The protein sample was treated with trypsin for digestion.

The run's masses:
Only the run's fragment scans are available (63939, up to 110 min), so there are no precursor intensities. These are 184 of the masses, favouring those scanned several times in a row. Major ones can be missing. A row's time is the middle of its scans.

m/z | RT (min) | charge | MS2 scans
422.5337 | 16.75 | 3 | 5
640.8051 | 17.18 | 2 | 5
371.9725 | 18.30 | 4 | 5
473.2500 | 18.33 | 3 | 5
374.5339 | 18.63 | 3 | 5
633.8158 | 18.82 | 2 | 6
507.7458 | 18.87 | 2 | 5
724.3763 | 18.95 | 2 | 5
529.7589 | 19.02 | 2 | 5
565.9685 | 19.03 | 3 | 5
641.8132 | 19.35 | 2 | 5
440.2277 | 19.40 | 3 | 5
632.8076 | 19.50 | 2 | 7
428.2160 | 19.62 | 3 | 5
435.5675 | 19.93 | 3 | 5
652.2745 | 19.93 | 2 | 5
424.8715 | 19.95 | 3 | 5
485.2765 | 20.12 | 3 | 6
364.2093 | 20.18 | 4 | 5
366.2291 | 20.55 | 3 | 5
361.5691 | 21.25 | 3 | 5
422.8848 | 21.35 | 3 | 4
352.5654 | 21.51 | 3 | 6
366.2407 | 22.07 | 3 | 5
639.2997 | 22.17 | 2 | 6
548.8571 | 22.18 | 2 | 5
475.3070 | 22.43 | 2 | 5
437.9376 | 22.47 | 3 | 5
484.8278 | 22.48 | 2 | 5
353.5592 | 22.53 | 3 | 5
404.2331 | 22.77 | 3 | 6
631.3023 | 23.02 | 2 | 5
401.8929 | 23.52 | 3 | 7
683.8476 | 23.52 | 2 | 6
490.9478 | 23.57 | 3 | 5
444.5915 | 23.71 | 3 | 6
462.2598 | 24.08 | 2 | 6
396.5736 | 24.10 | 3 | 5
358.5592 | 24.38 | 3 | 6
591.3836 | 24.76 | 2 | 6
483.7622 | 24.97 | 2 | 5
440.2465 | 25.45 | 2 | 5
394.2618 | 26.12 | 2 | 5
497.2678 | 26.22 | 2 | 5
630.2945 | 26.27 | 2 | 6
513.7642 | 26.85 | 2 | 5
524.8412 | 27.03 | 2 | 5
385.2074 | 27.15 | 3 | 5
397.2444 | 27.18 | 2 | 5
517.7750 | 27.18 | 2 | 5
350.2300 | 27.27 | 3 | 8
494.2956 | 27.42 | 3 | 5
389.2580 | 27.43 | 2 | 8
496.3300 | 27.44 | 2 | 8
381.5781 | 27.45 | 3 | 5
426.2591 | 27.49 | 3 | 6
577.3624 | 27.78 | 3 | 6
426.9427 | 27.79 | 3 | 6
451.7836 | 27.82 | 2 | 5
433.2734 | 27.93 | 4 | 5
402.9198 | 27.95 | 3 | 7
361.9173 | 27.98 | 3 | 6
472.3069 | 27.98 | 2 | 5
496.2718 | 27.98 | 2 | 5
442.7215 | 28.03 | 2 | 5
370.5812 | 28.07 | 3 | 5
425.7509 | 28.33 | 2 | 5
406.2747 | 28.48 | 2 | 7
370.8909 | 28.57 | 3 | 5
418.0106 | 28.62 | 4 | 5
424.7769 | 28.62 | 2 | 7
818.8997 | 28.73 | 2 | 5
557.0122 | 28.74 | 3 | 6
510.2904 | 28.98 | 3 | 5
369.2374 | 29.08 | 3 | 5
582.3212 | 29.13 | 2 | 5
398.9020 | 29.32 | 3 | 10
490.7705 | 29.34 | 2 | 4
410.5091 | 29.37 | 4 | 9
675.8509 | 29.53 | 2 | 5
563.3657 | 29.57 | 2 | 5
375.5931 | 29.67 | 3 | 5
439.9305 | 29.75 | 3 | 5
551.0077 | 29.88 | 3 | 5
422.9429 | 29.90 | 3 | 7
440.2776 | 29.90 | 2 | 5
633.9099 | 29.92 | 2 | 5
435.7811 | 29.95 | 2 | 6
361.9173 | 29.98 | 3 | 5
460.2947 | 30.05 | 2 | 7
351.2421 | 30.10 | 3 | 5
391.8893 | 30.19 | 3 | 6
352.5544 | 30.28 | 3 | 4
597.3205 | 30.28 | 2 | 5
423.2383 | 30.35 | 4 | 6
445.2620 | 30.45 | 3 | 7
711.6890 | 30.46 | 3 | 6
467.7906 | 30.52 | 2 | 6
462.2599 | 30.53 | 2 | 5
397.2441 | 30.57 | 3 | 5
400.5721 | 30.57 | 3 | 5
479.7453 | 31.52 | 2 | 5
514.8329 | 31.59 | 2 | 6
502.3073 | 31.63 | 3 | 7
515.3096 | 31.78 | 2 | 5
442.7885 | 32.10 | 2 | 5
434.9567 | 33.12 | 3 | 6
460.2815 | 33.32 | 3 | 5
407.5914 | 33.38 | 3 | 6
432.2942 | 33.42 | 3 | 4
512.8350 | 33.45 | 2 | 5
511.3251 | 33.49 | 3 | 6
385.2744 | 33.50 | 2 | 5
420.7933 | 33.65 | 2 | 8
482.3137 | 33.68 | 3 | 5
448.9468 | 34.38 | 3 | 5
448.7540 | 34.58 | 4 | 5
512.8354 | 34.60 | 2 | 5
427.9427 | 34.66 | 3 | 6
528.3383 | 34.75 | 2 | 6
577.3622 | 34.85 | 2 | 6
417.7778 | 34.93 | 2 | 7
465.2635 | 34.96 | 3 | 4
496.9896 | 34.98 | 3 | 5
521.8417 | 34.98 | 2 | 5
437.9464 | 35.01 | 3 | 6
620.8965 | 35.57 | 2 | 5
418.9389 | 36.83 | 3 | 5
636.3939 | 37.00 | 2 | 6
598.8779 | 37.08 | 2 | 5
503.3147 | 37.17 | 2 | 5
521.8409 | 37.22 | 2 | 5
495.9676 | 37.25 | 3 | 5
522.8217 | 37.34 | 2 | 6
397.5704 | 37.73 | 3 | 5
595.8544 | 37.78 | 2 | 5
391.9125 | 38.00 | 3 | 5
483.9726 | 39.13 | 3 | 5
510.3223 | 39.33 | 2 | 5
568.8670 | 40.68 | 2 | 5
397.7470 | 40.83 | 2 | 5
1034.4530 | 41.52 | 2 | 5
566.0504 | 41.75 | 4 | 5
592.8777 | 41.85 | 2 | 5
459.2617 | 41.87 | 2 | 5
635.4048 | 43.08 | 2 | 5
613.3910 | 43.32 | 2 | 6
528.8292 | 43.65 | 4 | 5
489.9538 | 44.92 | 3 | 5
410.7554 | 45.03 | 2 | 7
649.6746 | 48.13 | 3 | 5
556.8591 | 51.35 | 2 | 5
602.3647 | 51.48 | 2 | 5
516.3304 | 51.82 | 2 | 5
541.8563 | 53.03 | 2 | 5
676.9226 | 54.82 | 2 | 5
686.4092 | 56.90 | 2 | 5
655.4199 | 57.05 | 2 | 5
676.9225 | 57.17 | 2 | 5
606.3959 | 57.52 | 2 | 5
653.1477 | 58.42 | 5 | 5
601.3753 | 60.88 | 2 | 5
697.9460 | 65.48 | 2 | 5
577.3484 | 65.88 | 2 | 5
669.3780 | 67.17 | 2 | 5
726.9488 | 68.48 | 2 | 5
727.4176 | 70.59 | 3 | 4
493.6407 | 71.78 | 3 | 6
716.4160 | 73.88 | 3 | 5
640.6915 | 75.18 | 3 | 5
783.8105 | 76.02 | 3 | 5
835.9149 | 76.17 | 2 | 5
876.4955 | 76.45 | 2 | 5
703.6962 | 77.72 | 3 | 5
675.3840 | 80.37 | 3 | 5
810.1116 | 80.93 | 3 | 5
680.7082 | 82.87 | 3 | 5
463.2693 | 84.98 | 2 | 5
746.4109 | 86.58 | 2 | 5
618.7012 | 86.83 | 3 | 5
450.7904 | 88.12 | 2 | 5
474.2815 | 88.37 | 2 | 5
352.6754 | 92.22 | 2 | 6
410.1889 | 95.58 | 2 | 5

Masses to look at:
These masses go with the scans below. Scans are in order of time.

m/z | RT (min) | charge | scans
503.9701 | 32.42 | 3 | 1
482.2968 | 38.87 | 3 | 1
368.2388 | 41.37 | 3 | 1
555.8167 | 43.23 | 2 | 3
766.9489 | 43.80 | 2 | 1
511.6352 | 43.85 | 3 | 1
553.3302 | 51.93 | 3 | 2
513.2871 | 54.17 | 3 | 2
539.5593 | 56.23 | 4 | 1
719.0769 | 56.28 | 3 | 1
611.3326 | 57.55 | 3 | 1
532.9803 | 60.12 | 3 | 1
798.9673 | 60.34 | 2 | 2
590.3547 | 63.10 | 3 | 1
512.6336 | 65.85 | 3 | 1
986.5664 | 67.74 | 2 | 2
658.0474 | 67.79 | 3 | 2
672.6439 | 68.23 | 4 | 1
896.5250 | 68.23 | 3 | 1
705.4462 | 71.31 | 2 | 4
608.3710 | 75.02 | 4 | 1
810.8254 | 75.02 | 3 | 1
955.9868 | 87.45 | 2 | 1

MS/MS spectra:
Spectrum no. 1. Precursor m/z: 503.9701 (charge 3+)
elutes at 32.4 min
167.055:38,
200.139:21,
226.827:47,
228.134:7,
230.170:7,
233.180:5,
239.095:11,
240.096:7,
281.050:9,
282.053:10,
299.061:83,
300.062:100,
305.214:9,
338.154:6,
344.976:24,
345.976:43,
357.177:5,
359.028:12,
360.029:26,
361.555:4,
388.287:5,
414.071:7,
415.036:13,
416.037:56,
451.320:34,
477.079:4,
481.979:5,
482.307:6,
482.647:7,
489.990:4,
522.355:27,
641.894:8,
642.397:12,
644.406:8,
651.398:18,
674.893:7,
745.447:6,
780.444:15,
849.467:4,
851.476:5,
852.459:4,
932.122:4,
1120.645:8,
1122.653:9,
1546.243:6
Likeliest peptide: unknown

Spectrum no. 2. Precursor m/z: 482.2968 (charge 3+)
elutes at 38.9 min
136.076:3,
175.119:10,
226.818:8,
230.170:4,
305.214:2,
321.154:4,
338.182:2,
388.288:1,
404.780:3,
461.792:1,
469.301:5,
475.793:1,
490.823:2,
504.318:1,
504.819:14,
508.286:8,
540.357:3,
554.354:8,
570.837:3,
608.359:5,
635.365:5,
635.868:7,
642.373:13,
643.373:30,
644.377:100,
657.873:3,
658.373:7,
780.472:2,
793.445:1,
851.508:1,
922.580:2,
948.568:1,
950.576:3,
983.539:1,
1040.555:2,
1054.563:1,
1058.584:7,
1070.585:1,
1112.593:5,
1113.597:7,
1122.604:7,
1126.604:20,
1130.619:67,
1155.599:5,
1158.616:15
Likeliest peptide: [+304.2071]-AK[+304.2071]Q[+0.9840]AVYR
Match probability: 0.80
Fragment annotation:
- y1+ +R, 175.119
- y2+ +Y, 338.182
- y4+ +AV, 508.286
- b2++ +[+304.2071]-AK[+304.2071], 404.780
- b3++ +Q[+0.9840], 469.301
- b4++ +A, 504.819
- b5++ +V, 554.354
- y2-NH3+, 321.154
- Y immonium, 136.076
- whole tag, 305.214

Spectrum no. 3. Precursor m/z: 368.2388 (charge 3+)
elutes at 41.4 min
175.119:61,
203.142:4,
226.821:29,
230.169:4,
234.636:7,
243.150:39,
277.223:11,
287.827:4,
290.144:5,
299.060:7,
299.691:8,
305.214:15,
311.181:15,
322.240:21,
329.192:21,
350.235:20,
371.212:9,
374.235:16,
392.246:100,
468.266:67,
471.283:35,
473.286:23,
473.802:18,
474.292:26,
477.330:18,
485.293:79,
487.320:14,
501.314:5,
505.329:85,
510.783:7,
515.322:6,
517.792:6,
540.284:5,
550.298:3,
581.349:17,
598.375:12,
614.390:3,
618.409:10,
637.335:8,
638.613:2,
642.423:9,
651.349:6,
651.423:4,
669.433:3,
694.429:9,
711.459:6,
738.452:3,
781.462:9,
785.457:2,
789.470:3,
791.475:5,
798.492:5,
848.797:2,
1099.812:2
Likeliest peptide: [+304.2071]-SILPGRR
Match probability: 0.90
Fragment annotation:
- y1+ +R, 175.119
- y4+ +PGR, 485.293
- y4++, 243.150
- y5+ +L, 598.375
- y5++, 299.691
- y6+ +I, 711.459
- b1+ +[+304.2071]-S, 392.246
- b2+ +I, 505.329
- b3+ +L, 618.409
- y3-NH3+, 371.212
- y4-NH3+, 468.266
- y4-NH3++, 234.636
- y5-NH3+, 581.349
- y6-NH3+, 694.429
- b2-H2O+, 487.320
- a2+, 477.330
- internal PGR, 311.181
- whole tag, 305.214

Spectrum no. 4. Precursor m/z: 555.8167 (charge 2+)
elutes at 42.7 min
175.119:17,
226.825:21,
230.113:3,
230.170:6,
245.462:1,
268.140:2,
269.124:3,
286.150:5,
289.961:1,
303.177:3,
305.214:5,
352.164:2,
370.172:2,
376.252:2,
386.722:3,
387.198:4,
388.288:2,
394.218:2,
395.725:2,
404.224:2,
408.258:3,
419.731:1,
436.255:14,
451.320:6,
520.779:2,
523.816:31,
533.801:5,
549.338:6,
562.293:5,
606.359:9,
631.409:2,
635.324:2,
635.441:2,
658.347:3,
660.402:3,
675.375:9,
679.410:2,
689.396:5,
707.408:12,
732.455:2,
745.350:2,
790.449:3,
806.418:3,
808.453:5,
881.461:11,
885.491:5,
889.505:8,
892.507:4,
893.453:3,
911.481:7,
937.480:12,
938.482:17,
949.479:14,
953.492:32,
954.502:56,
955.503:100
Likeliest peptide: [+304.2071]-MLGTTQR
Match probability: 0.99
Fragment annotation:
- y1+ +R, 175.119
- y2+ +Q, 303.177
- y3+ +T, 404.224
- y5+ +GT, 562.293
- y6+ +L, 675.375
- b1+ +[+304.2071]-M, 436.255
- b2+ +L, 549.338
- b3+ +G, 606.359
- b4+ +T, 707.408
- b5+ +T, 808.453
- y2-NH3+, 286.150
- y3-NH3+, 387.198
- y6-NH3+, 658.347
- b4-H2O+, 689.396
- b5-H2O+, 790.449
- a1+, 408.258
- a4+, 679.410
- whole tag, 305.214

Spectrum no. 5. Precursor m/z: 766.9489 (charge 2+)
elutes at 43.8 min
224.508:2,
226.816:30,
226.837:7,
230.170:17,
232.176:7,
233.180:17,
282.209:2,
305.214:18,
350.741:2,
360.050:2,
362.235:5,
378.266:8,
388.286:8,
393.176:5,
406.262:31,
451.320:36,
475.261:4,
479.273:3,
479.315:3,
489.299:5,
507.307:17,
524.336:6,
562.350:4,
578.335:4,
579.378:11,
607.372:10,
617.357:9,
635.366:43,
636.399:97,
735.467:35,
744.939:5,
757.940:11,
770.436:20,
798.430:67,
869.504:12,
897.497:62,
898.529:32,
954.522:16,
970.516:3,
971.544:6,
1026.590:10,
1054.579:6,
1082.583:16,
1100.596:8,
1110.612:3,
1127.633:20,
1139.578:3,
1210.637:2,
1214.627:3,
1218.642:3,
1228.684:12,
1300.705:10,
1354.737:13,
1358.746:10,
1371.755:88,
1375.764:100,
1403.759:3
Likeliest peptide: [+304.2071]-TTQYVGQK[+304.2071]
Match probability: 0.99
Fragment annotation:
- y1+ +K[+304.2071], 451.320
- y2+ +Q, 579.378
- y3+ +G, 636.399
- y4+ +V, 735.467
- y5+ +Y, 898.529
- y6+ +Q, 1026.590
- y7+ +T, 1127.633
- b1+ +[+304.2071]-T, 406.262
- b2+ +T, 507.307
- b3+ +Q, 635.366
- b4+ +Y, 798.430
- b5+ +V, 897.497
- b6+ +G, 954.522
- b7+ +Q, 1082.583
- y2-NH3+, 562.350
- y7-NH3+, 1110.612
- b2-H2O+, 489.299
- b3-H2O+, 617.357
- a1+, 378.266
- a2+, 479.315
- a3+, 607.372
- a4+, 770.436
- a5+, 869.504
- a7+, 1054.579
- precursor-H2O++, 757.940
- internal TQY, 393.176
- whole tag, 305.214

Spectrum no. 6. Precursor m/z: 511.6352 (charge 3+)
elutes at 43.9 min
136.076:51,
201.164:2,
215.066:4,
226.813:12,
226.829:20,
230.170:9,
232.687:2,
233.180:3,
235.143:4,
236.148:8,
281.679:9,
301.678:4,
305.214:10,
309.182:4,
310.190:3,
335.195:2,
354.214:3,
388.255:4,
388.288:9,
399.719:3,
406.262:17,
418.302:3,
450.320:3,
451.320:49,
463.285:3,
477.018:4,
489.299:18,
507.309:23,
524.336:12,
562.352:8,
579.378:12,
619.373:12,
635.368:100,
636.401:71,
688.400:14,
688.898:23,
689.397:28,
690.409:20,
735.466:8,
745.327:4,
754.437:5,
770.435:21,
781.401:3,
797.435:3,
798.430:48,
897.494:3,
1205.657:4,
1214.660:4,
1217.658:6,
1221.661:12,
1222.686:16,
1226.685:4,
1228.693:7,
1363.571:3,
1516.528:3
The same neutral mass as scan 5, in a different charge state and at about the same time. Recurring here: that scan's b2+, b3+, b4+, b5+, y1+, y2+, y3+ and y4+.
Likeliest peptide: [+304.2071]-TTQYVGQK[+304.2071]
Match probability: 0.99
Fragment annotation:
- y1+ +K[+304.2071], 451.320
- y2+ +Q, 579.378
- y3+ +G, 636.401
- y4+ +V, 735.466
- b1+ +[+304.2071]-T, 406.262
- b2+ +T, 507.309
- b3+ +Q, 635.368
- b4+ +Y, 798.430
- b5+ +V, 897.494
- y2-NH3+, 562.352
- y2-NH3++, 281.679
- y3-NH3+, 619.373
- y3-NH3++, 310.190
- b2-H2O+, 489.299
- b4-NH3+, 781.401
- a4+, 770.435
- Y immonium, 136.076
- whole tag, 305.214

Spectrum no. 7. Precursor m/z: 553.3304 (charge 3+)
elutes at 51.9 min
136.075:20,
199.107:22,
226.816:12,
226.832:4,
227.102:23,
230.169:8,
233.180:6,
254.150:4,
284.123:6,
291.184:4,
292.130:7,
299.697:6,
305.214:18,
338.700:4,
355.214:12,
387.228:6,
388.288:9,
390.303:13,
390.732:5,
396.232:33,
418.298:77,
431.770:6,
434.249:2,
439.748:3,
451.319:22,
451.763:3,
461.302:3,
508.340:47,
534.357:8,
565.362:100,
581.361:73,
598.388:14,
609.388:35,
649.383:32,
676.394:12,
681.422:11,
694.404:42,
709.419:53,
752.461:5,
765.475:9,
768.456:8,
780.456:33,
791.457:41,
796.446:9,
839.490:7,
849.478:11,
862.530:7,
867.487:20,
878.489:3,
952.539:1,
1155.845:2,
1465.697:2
Likeliest peptide: TK[+304.2071]DFPGVTGK[+304.2071]
Match probability: 0.99
Fragment annotation:
- y1+ +K[+304.2071], 451.319
- y2+ +G, 508.340
- y3+ +T, 609.388
- y5+ +GV, 765.475
- y6+ +P, 862.530
- y6++, 431.770
- b2+ +TK[+304.2071], 534.357
- b3+ +D, 649.383
- b4+ +F, 796.446
- a4+, 768.456
- whole tag, 305.214

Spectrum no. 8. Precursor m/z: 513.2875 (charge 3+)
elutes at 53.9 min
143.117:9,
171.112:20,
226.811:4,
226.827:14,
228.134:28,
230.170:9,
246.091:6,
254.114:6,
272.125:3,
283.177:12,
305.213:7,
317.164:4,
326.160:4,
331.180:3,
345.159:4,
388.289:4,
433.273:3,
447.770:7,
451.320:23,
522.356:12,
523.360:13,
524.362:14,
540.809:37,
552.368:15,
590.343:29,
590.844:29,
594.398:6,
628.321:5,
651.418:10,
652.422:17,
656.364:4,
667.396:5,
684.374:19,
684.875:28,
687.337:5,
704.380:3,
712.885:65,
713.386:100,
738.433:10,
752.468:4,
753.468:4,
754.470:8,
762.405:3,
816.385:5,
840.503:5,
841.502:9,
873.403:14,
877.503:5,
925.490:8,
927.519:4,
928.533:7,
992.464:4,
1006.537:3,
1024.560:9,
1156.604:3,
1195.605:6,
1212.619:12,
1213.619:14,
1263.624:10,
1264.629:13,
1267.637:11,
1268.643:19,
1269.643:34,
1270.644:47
Likeliest peptide: LGGMVWRADTK[+304.2071]
Match probability: 0.99
Fragment annotation:
- y1+ +K[+304.2071], 451.320
- y2+ +T, 552.368
- y3+ +D, 667.396
- y4+ +A, 738.433
- y5++ +R, 447.770
- y6++ +W, 540.809
- y7++ +V, 590.343
- y9++ +GM, 684.374
- y10++ +G, 712.885
- b2+ +LG, 171.112
- b3+ +G, 228.134
- y5-NH3+, 877.503
- a2+, 143.117
- internal GGM, 246.091
- internal GGMV, 345.159
- whole tag, 305.213
- y7++ iso1, 590.844
- y9++ iso1, 684.875
- y10++ iso1, 713.386

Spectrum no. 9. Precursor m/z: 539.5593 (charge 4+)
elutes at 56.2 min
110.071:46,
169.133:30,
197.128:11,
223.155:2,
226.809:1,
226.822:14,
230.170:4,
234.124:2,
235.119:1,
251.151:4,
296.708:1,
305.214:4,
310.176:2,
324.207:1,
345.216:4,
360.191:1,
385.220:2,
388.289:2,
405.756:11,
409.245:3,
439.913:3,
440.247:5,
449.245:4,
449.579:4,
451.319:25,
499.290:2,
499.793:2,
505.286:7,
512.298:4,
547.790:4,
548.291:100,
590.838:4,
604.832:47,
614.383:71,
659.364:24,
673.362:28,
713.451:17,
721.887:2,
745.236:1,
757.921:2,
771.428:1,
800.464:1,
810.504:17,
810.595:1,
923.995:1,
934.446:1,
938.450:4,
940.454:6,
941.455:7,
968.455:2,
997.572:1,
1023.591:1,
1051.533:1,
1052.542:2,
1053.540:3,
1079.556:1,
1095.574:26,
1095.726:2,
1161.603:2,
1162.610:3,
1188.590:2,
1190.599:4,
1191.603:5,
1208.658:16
Likeliest peptide: [+304.2071]-LRDQYDLHPVYK[+304.2071]
Match probability: 0.99
Fragment annotation:
- y1+ +K[+304.2071], 451.319
- y2+ +Y, 614.383
- y3+ +V, 713.451
- y4+ +P, 810.504
- y4++, 405.756
- b3++ +[+304.2071]-LRD, 345.216
- b4++ +Q, 409.245
- b6+ +YD, 1095.574
- b6++, 548.291
- b7+ +L, 1208.658
- b7++, 604.832
- b8++ +H, 673.362
- b8+++, 449.245
- b9++ +P, 721.887
- b10++ +V, 771.428
- b4-NH3+, 800.464
- internal PV-CO, 169.133
- internal PV, 197.128
- internal LH-CO, 223.155
- internal HP, 235.119
- internal LH, 251.151
- internal PVY, 360.191
- H immonium, 110.071
- whole tag, 305.214
- b8+++ iso1, 449.579

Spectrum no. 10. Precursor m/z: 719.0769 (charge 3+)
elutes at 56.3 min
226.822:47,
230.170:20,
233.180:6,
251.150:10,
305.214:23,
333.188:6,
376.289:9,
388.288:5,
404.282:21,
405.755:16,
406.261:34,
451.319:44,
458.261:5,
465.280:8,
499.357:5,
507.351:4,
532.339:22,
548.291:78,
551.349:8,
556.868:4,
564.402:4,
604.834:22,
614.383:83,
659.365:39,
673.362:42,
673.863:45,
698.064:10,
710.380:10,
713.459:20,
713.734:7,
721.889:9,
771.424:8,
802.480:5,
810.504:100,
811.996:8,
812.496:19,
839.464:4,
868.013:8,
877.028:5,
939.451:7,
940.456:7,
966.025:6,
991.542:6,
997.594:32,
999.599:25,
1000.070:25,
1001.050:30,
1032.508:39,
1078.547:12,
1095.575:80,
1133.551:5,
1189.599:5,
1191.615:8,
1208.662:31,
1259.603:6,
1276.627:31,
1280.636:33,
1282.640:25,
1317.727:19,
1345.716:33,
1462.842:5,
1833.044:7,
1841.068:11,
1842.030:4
Same neutral mass as scan 9, at another charge and at about the same time. Shared peaks include that scan's b7++, b8++, b9++, b10++, y1+, y2+, y4+ and y4++.
Likeliest peptide: [+304.2071]-LRDQYDLHPVYK[+304.2071]
Match probability: 0.99
Fragment annotation:
- y1+ +K[+304.2071], 451.319
- y2+ +Y, 614.383
- y4+ +PV, 810.504
- y4++, 405.755
- b6+, 1095.575
- b6++, 548.291
- b7+ +L, 1208.662
- b7++, 604.834
- b8+ +H, 1345.716
- b8++, 673.362
- b9++ +P, 721.889
- b10++ +V, 771.424
- b6-NH3+, 1078.547
- a8+, 1317.727
- internal LH, 251.150
- whole tag, 305.214
- b8++ iso1, 673.863

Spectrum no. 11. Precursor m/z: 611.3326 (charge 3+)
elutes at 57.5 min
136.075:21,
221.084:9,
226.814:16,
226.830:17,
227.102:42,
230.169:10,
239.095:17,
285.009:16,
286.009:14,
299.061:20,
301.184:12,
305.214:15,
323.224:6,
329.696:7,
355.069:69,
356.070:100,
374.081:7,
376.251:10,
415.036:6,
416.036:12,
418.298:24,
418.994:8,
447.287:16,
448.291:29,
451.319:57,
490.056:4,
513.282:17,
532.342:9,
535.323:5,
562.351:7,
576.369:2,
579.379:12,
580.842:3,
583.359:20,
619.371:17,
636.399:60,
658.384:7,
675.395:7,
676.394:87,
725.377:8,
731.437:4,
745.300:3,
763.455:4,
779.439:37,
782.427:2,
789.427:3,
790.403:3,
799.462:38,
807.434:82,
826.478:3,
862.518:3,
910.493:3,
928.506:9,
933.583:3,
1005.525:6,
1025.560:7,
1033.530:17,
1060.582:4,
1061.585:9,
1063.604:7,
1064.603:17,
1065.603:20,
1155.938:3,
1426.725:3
Likeliest peptide: [+304.2071]-LNSGMPEYGQK[+304.2071]
Match probability: 0.99
Fragment annotation:
- y1+ +K[+304.2071], 451.319
- y2+ +Q, 579.379
- y3+ +G, 636.399
- y4+ +Y, 799.462
- y5+ +E, 928.506
- y6+ +P, 1025.560
- y6++, 513.282
- b1+ +[+304.2071]-L, 418.298
- b2+ +N, 532.342
- b3+ +S, 619.371
- b4+ +G, 676.394
- b5+ +M, 807.434
- b7+ +PE, 1033.530
- y2-NH3+, 562.351
- y5-H2O+, 910.493
- b4-H2O+, 658.384
- b5-H2O+, 789.427
- b5-NH3+, 790.403
- a5+, 779.439
- internal PE, 227.102
- Y immonium, 136.075
- whole tag, 305.214

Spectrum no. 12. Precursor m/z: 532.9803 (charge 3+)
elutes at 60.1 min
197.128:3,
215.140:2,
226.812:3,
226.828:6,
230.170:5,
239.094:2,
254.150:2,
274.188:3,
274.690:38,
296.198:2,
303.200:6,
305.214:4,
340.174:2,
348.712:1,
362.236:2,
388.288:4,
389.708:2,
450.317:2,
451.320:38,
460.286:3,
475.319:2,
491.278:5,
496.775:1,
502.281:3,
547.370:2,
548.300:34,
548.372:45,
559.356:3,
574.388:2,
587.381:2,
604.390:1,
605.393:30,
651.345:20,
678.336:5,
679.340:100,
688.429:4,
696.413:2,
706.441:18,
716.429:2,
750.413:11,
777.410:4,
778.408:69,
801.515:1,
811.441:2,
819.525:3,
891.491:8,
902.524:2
Likeliest peptide: [+304.2071]-GEGMVLTGPK[+304.2071]
Match probability: 0.99
Fragment annotation:
- y1+ +K[+304.2071], 451.320
- y2+ +P, 548.372
- y2++, 274.690
- y3+ +G, 605.393
- y3++, 303.200
- y4+ +T, 706.441
- y5+ +L, 819.525
- b1+ +[+304.2071]-G, 362.236
- b2+ +E, 491.278
- b3+ +G, 548.300
- b4+ +M, 679.340
- b5+ +V, 778.408
- b6+ +L, 891.491
- y3-H2O+, 587.381
- y4-H2O+, 688.429
- y5-H2O+, 801.515
- a4+, 651.345
- a5+, 750.413
- internal LT-H2O, 197.128
- internal LT, 215.140
- whole tag, 305.214

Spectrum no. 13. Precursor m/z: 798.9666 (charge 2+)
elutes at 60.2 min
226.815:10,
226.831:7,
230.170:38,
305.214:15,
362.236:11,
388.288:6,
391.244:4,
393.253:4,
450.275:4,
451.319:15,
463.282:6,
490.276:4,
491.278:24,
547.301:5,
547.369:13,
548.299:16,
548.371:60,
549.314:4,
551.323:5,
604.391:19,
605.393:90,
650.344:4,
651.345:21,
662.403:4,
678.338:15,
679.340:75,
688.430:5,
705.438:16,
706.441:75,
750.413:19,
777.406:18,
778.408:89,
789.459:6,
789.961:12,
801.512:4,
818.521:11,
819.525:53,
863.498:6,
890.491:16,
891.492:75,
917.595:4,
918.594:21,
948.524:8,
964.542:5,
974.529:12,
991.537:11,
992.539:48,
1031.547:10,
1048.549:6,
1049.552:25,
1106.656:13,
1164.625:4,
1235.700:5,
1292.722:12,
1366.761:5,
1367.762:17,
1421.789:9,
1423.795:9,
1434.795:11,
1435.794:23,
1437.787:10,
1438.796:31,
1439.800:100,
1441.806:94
Same neutral mass as scan 12, in a different charge state and at about the same time. The peaks in common include that scan's b4+, b5+, b6+, y1+, y2+, y3+, y4+ and y5+.
Likeliest peptide: [+304.2071]-GEGMVLTGPK[+304.2071]
Match probability: 0.99
Fragment annotation:
- y1+ +K[+304.2071], 451.319
- y2+ +P, 548.371
- y3+ +G, 605.393
- y4+ +T, 706.441
- y5+ +L, 819.525
- y6+ +V, 918.594
- y8+ +GM, 1106.656
- y9+ +E, 1235.700
- b1+ +[+304.2071]-G, 362.236
- b2+ +E, 491.278
- b3+ +G, 548.299
- b4+ +M, 679.340
- b5+ +V, 778.408
- b6+ +L, 891.492
- b7+ +T, 992.539
- b8+ +G, 1049.552
- y4-H2O+, 688.430
- y5-H2O+, 801.512
- b7-H2O+, 974.529
- b8-H2O+, 1031.547
- a2+, 463.282
- a4+, 651.345
- a5+, 750.413
- a6+, 863.498
- a7+, 964.542
- precursor-H2O++, 789.961
- whole tag, 305.214

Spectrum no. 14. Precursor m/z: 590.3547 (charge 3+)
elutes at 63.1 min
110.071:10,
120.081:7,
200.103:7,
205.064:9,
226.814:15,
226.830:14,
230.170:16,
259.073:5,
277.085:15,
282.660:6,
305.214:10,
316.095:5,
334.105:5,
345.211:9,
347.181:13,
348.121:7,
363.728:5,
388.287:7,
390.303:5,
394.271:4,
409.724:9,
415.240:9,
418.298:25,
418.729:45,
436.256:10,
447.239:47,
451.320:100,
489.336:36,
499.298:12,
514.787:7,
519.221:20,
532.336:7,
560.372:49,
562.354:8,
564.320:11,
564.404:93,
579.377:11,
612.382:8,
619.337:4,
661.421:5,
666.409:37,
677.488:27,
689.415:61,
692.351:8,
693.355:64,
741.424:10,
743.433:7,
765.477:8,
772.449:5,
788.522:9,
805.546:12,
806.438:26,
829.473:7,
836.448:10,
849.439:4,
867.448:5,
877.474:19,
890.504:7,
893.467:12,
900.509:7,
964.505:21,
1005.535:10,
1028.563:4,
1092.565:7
Likeliest peptide: [+304.2071]-IAAEM[+15.9949]GAQIIK[+304.2071]
Match probability: 0.99
Fragment annotation:
- y1+ +K[+304.2071], 451.320
- y2+ +I, 564.404
- y3+ +I, 677.488
- y4+ +Q, 805.546
- b1+ +[+304.2071]-I, 418.298
- b2+ +A, 489.336
- b3+ +A, 560.372
- b4+ +E, 689.415
- b5+ +M[+15.9949], 836.448
- b6+ +G, 893.467
- b7+ +A, 964.505
- b8+ +Q, 1092.565
- y4-NH3+, 788.522
- b5-CH4SO+, 772.449
- b6-CH4SO+, 829.473
- b7-CH4SO+, 900.509
- b8-CH4SO+, 1028.563
- a1+, 390.303
- a4+, 661.421
- internal AQ, 200.103
- internal M[+15.9949]G, 205.064
- internal EM[+15.9949]-H2O, 259.073
- internal EM[+15.9949], 277.085
- internal EM[+15.9949]G-H2O, 316.095
- internal EM[+15.9949]G, 334.105
- internal AEM[+15.9949], 348.121
- whole tag, 305.214
Looks chimeric with: [+304.2071]-MQELAQVSQK[+304.2071], charge 3, m/z 590.67; its peaks: y2+ 579.377, y3+ 666.409, b3+ 693.355, y4+ 765.477, b4+ 806.438, b5+ 877.474, b6+ 1005.535

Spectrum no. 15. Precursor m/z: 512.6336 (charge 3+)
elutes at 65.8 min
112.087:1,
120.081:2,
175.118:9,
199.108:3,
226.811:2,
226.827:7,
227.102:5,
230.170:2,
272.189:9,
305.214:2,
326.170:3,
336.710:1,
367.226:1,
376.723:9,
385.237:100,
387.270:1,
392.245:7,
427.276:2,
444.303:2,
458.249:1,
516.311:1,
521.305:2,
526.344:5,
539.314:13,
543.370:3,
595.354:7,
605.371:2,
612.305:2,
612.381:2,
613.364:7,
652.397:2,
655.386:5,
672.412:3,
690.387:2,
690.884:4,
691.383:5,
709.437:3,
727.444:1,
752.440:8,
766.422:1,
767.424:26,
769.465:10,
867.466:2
Likeliest peptide: [+304.2071]-SFIDPEVLRR
Match probability: 0.99
Fragment annotation:
- y1+ +R, 175.118
- y3+ +LR, 444.303
- y4+ +V, 543.370
- y4++, 272.189
- y5+ +E, 672.412
- y5++, 336.710
- y6+ +P, 769.465
- y6++, 385.237
- b1+ +[+304.2071]-S, 392.245
- b2+ +F, 539.314
- b3+ +I, 652.397
- b4+ +D, 767.424
- y3-NH3+, 427.276
- y4-NH3+, 526.344
- y5-NH3+, 655.386
- y6-NH3+, 752.440
- y6-NH3++, 376.723
- y7-NH3+, 867.466
- b2-H2O+, 521.305
- internal PE-CO, 199.108
- internal PE, 227.102
- internal IDP, 326.170
- internal PEVLR, 595.354
- R-NH3 immonium, 112.087
- F immonium, 120.081
- whole tag, 305.214

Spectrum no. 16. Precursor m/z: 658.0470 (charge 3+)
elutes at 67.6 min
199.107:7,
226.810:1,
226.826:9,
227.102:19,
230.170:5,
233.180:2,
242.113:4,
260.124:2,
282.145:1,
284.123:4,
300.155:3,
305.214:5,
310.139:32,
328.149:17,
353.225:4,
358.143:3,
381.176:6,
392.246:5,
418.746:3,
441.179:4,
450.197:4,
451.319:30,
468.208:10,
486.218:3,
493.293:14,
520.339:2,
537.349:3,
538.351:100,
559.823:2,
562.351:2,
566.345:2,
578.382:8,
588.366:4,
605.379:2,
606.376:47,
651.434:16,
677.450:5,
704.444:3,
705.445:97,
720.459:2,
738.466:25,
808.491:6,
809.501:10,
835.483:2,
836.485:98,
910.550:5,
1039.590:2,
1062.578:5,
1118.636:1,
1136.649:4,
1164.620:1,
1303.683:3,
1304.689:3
Likeliest peptide: [+304.2071]-STIVMPETASISK[+304.2071]
Match probability: 0.99
Fragment annotation:
- y1+ +K[+304.2071], 451.319
- y2+ +S, 538.351
- y3+ +I, 651.434
- y4+ +S, 738.466
- y5+ +A, 809.501
- y6+ +T, 910.550
- y7+ +E, 1039.590
- y8+ +P, 1136.649
- b1+ +[+304.2071]-S, 392.246
- b2+ +T, 493.293
- b3+ +I, 606.376
- b4+ +V, 705.445
- b5+ +M, 836.485
- b7+ +PE, 1062.578
- y2-H2O+, 520.339
- y4-H2O+, 720.459
- y8-H2O+, 1118.636
- y8-H2O++, 559.823
- b3-H2O+, 588.366
- b10-H2O+, 1303.683
- a3+, 578.382
- a4+, 677.450
- a5+, 808.491
- internal PE-CO, 199.107
- internal PE, 227.102
- internal TAS-H2O, 242.113
- internal TAS, 260.124
- internal PET-H2O, 310.139
- internal PET, 328.149
- internal MPE, 358.143
- internal PETAS, 486.218
- whole tag, 305.214
- b10-H2O+ iso1, 1304.689

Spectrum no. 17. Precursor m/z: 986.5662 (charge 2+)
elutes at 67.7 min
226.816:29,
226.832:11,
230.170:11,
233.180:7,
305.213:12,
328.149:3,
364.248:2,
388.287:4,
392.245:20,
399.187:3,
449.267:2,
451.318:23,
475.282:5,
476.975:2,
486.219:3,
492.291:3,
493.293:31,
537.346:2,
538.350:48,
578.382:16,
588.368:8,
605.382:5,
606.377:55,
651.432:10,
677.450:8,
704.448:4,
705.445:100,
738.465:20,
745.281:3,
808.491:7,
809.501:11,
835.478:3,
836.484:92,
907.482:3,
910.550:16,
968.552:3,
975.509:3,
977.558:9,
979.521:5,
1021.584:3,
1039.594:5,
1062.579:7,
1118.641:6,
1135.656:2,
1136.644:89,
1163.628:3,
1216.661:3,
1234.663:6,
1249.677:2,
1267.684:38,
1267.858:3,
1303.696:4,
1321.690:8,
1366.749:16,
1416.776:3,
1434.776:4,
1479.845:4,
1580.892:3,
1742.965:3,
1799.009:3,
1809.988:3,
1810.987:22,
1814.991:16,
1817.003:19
Same neutral mass as scan 16, at another charge and at about the same time. Shared peaks include that scan's y1+, y2+, y3+, y4+, y5+, y6+, y7+ and y8+.
Likeliest peptide: [+304.2071]-STIVMPETASISK[+304.2071]
Match probability: 0.99
Fragment annotation:
- y1+ +K[+304.2071], 451.318
- y2+ +S, 538.350
- y3+ +I, 651.432
- y4+ +S, 738.465
- y5+ +A, 809.501
- y6+ +T, 910.550
- y7+ +E, 1039.594
- y8+ +P, 1136.644
- y9+ +M, 1267.684
- y10+ +V, 1366.749
- y11+ +I, 1479.845
- y12+ +T, 1580.892
- b1+ +[+304.2071]-S, 392.245
- b2+ +T, 493.293
- b3+ +I, 606.377
- b4+ +V, 705.445
- b5+ +M, 836.484
- b7+ +PE, 1062.579
- b8+ +T, 1163.628
- b9+ +A, 1234.663
- b10+ +S, 1321.690
- b11+ +I, 1434.776
- y7-H2O+, 1021.584
- y8-H2O+, 1118.641
- y9-H2O+, 1249.677
- b2-H2O+, 475.282
- b3-H2O+, 588.368
- b9-H2O+, 1216.661
- b10-H2O+, 1303.696
- b11-H2O+, 1416.776
- a1+, 364.248
- a3+, 578.382
- a4+, 677.450
- a5+, 808.491
- precursor-H2O++, 977.558
- internal PET, 328.149
- internal PETA, 399.187
- internal PETAS, 486.219
- whole tag, 305.213

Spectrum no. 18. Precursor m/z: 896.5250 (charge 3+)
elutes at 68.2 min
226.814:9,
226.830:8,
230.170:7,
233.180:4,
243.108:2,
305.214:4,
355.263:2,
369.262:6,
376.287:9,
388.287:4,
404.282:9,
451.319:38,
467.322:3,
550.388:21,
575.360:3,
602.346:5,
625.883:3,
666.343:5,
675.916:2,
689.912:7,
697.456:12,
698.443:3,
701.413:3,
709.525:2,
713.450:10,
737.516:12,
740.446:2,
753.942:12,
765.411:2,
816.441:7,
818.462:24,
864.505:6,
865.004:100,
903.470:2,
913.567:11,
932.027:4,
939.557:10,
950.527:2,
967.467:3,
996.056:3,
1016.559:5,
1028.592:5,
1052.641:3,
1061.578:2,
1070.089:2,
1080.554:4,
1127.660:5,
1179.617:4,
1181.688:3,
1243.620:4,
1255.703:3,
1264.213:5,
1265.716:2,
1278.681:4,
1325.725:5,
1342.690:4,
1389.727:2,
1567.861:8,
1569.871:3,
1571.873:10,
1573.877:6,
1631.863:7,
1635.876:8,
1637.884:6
Likeliest peptide: [+304.2071]-K[+304.2071]PVSETQQEINQFVK[+304.2071]
Match probability: 0.99
Fragment annotation:
- y1+ +K[+304.2071], 451.319
- y2+ +V, 550.388
- y3+ +F, 697.456
- y5+ +NQ, 939.557
- y6+ +I, 1052.641
- y7+ +E, 1181.688
- b1+ +[+304.2071]-K[+304.2071], 737.516
- b1++, 369.262
- b3++ +PV, 467.322
- b5++ +SE, 575.360
- b6++ +T, 625.883
- b7++ +Q, 689.912
- b8++ +Q, 753.942
- b9++ +E, 818.462
- b11++ +IN, 932.027
- b12++ +Q, 996.056
- a1+, 709.525
- whole tag, 305.214
Looks chimeric with: [+304.2071]-VM[+15.9949]DVDSLYVK[+304.2071], charge 2, m/z 897.00; its peaks: b3+ 666.343, y3+ 713.450, b4+ 765.411, y5+ 913.567, b6+ 967.467, y6+ 1028.592, b7+ 1080.554, y7+ 1127.660, b8+ 1243.620, b9+ 1342.690, y9+ 1389.727

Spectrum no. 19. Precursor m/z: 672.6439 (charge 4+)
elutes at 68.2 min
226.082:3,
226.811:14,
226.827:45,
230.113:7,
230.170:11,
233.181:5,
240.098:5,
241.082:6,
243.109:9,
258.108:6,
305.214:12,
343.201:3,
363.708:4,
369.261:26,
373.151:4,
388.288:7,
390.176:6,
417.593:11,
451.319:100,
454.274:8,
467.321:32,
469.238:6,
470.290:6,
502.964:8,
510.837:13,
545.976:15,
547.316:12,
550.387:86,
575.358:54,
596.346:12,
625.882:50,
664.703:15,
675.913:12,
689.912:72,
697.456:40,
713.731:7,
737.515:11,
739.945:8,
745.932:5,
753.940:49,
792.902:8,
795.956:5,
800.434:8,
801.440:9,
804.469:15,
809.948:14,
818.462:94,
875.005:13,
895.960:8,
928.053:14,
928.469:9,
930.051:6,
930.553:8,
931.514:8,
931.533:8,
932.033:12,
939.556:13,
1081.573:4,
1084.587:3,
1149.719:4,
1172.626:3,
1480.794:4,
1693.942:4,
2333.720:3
Same neutral mass as scan 18, at another charge and at about the same time. The peaks in common include that scan's b7++, b8++, b9++, b11++, y1+, y2+, y3+ and y5+.
Likeliest peptide: [+304.2071]-K[+304.2071]PVSETQQEINQFVK[+304.2071]
Match probability: 0.99
Fragment annotation:
- y1+ +K[+304.2071], 451.319
- y2+ +V, 550.387
- y3+ +F, 697.456
- y5+ +NQ, 939.556
- b1+ +[+304.2071]-K[+304.2071], 737.515
- b1++, 369.261
- b3++ +PV, 467.321
- b4++ +S, 510.837
- b5+ +E, 1149.719
- b5++, 575.358
- b6++ +T, 625.882
- b7++ +Q, 689.912
- b8++ +Q, 753.940
- b9++ +E, 818.462
- b10++ +I, 875.005
- b11++ +N, 932.033
- b9-NH3++, 809.948
- internal TQ, 230.113
- internal QE-H2O, 240.098
- internal NQ, 243.109
- internal QE, 258.108
- internal NQF, 390.176
- whole tag, 305.214

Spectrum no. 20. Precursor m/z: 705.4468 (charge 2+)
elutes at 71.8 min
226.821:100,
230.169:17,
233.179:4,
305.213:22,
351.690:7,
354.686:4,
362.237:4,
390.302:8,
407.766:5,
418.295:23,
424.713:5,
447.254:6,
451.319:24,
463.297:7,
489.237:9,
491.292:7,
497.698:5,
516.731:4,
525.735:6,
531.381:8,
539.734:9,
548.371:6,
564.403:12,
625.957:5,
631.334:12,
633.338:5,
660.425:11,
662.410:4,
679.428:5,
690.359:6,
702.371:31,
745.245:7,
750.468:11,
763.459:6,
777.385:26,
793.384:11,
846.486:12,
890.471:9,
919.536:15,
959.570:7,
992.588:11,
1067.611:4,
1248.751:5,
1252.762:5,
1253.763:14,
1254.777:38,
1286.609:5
Likeliest peptide: [+304.2071]-ILEADLK[+304.2071]
Match probability: 0.85
Could also be: [+304.2071]-LLEGELK[+304.2071] - 0.10
Fragment annotation for the leading candidate:
- y1+ +K[+304.2071], 451.319
- y2+ +L, 564.403
- y3+ +D, 679.428
- y4+ +A, 750.468
- y6+ +LE, 992.588
- b1+ +[+304.2071]-I, 418.295
- b2+ +L, 531.381
- b3+ +E, 660.425
- b5+ +AD, 846.486
- b6+ +L, 959.570
- y3-NH3+, 662.410
- a1+, 390.302
- whole tag, 305.213

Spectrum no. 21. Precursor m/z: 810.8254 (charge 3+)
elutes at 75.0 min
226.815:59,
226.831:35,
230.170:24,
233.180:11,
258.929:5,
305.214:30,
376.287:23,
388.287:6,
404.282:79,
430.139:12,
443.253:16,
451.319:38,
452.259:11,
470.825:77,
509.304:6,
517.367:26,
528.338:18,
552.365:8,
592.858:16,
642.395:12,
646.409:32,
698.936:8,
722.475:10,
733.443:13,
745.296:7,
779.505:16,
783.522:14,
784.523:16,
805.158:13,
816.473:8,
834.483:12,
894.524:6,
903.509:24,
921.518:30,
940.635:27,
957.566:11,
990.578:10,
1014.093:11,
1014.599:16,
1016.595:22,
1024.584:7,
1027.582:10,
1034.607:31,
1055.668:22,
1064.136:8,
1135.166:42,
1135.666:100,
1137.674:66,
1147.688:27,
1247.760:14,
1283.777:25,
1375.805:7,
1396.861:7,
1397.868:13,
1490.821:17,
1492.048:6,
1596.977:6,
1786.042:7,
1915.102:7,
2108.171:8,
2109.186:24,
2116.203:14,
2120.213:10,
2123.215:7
Likeliest peptide: [+304.2071]-VLESTSLIVEDGK[+304.2071]K[+304.2071]
Match probability: 0.99
Fragment annotation:
- y1+ +K[+304.2071], 451.319
- y3+ +GK[+304.2071], 940.635
- y3++, 470.825
- y4+ +D, 1055.668
- y4++, 528.338
- y5++ +E, 592.858
- y6+ +V, 1283.777
- y6++, 642.395
- y7+ +I, 1396.861
- y7++, 698.936
- y9+ +SL, 1596.977
- y13++, 1014.093
- b1+ +[+304.2071]-V, 404.282
- b2+ +L, 517.367
- b3+ +E, 646.409
- b4+ +S, 733.443
- b5+ +T, 834.483
- b6+ +S, 921.518
- b7+ +L, 1034.607
- b8+ +I, 1147.688
- b10+ +VE, 1375.805
- b11+ +D, 1490.821
- b13++ +GK[+304.2071], 990.578
- b5-H2O+, 816.473
- b6-H2O+, 903.509
- b7-H2O+, 1016.595
- a1+, 376.287
- precursor-NH3+++, 805.158
- whole tag, 305.214
- y13++ iso1, 1014.599

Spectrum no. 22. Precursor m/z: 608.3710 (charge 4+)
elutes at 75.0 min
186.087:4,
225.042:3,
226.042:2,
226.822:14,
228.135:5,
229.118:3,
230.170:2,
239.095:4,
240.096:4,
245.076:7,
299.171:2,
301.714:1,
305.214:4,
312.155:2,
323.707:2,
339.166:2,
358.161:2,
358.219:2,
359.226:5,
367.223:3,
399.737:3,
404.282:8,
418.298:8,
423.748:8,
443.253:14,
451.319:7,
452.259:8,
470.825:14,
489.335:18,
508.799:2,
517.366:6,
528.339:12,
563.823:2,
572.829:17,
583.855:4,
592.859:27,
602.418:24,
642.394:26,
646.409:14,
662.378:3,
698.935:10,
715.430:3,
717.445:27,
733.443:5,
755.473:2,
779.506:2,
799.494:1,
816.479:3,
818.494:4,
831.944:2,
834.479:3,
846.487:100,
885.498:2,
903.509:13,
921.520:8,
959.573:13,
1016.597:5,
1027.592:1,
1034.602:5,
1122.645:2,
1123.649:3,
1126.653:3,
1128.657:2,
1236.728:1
Same neutral mass as scan 21, at another charge and at about the same time. Shared peaks include that scan's b6+, b7+, y1+, y3++, y4++, y5++, y6++ and y7++.
Likeliest peptide: [+304.2071]-VLESTSLIVEDGK[+304.2071]K[+304.2071]
Match probability: 0.99
Fragment annotation:
- y1+ +K[+304.2071], 451.319
- y3++ +GK[+304.2071], 470.825
- y4++ +D, 528.339
- y5++ +E, 592.859
- y6++ +V, 642.394
- y7++ +I, 698.935
- y8++ +L, 755.473
- b1+ +[+304.2071]-V, 404.282
- b2+ +L, 517.366
- b3+ +E, 646.409
- b4+ +S, 733.443
- b6+ +TS, 921.520
- b7+ +L, 1034.602
- y5-H2O++, 583.855
- b4-H2O+, 715.430
- b5-H2O+, 816.479
- b6-H2O+, 903.509
- b7-H2O+, 1016.597
- whole tag, 305.214

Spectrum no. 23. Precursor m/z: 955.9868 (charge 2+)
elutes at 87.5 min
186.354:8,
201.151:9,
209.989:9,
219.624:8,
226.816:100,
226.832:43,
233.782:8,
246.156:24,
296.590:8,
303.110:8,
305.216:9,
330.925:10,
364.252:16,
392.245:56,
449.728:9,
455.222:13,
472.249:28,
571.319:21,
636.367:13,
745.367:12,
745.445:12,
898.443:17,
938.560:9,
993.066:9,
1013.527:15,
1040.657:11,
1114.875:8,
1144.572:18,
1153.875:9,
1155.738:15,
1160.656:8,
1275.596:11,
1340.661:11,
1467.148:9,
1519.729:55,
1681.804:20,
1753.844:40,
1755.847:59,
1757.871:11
Likeliest peptide: [+304.2071]-SPFMMLAEEVPEAR
Match probability: 0.99
Fragment annotation:
- y2+ +AR, 246.156
- y4+ +PE, 472.249
- y5+ +V, 571.319
- y9+, 1013.527
- y10+ +M, 1144.572
- y11+ +M, 1275.596
- y13+ +PF, 1519.729
- b1+ +[+304.2071]-S, 392.245
- b3+ +PF, 636.367
- b5+ +MM, 898.443
- b9+, 1340.661
- y4-NH3+, 455.222
- a1+, 364.252
- whole tag, 305.216

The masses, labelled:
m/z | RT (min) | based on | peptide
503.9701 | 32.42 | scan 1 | unknown
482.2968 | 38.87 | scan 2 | [+304.2071]-AK[+304.2071]Q[+0.9840]AVYR (uncertain)
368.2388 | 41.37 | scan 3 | [+304.2071]-SILPGRR
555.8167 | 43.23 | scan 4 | [+304.2071]-MLGTTQR
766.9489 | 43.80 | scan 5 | [+304.2071]-TTQYVGQK[+304.2071]
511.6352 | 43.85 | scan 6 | [+304.2071]-TTQYVGQK[+304.2071]
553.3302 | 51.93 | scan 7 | TK[+304.2071]DFPGVTGK[+304.2071]
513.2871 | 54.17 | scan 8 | LGGMVWRADTK[+304.2071]
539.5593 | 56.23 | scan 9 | [+304.2071]-LRDQYDLHPVYK[+304.2071]
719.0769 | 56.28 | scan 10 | [+304.2071]-LRDQYDLHPVYK[+304.2071]
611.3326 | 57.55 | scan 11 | [+304.2071]-LNSGMPEYGQK[+304.2071]
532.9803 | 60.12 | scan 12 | [+304.2071]-GEGMVLTGPK[+304.2071]
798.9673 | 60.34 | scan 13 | [+304.2071]-GEGMVLTGPK[+304.2071]
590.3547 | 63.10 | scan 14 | [+304.2071]-IAAEM[+15.9949]GAQIIK[+304.2071]
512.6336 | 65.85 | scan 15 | [+304.2071]-SFIDPEVLRR
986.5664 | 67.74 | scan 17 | [+304.2071]-STIVMPETASISK[+304.2071]
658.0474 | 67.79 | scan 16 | [+304.2071]-STIVMPETASISK[+304.2071]
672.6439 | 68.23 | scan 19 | [+304.2071]-K[+304.2071]PVSETQQEINQFVK[+304.2071]
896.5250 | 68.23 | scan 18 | [+304.2071]-K[+304.2071]PVSETQQEINQFVK[+304.2071]
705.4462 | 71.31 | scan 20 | [+304.2071]-ILEADLK[+304.2071]
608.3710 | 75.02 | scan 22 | [+304.2071]-VLESTSLIVEDGK[+304.2071]K[+304.2071]
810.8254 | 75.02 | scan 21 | [+304.2071]-VLESTSLIVEDGK[+304.2071]K[+304.2071]
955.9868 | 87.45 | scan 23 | [+304.2071]-SPFMMLAEEVPEAR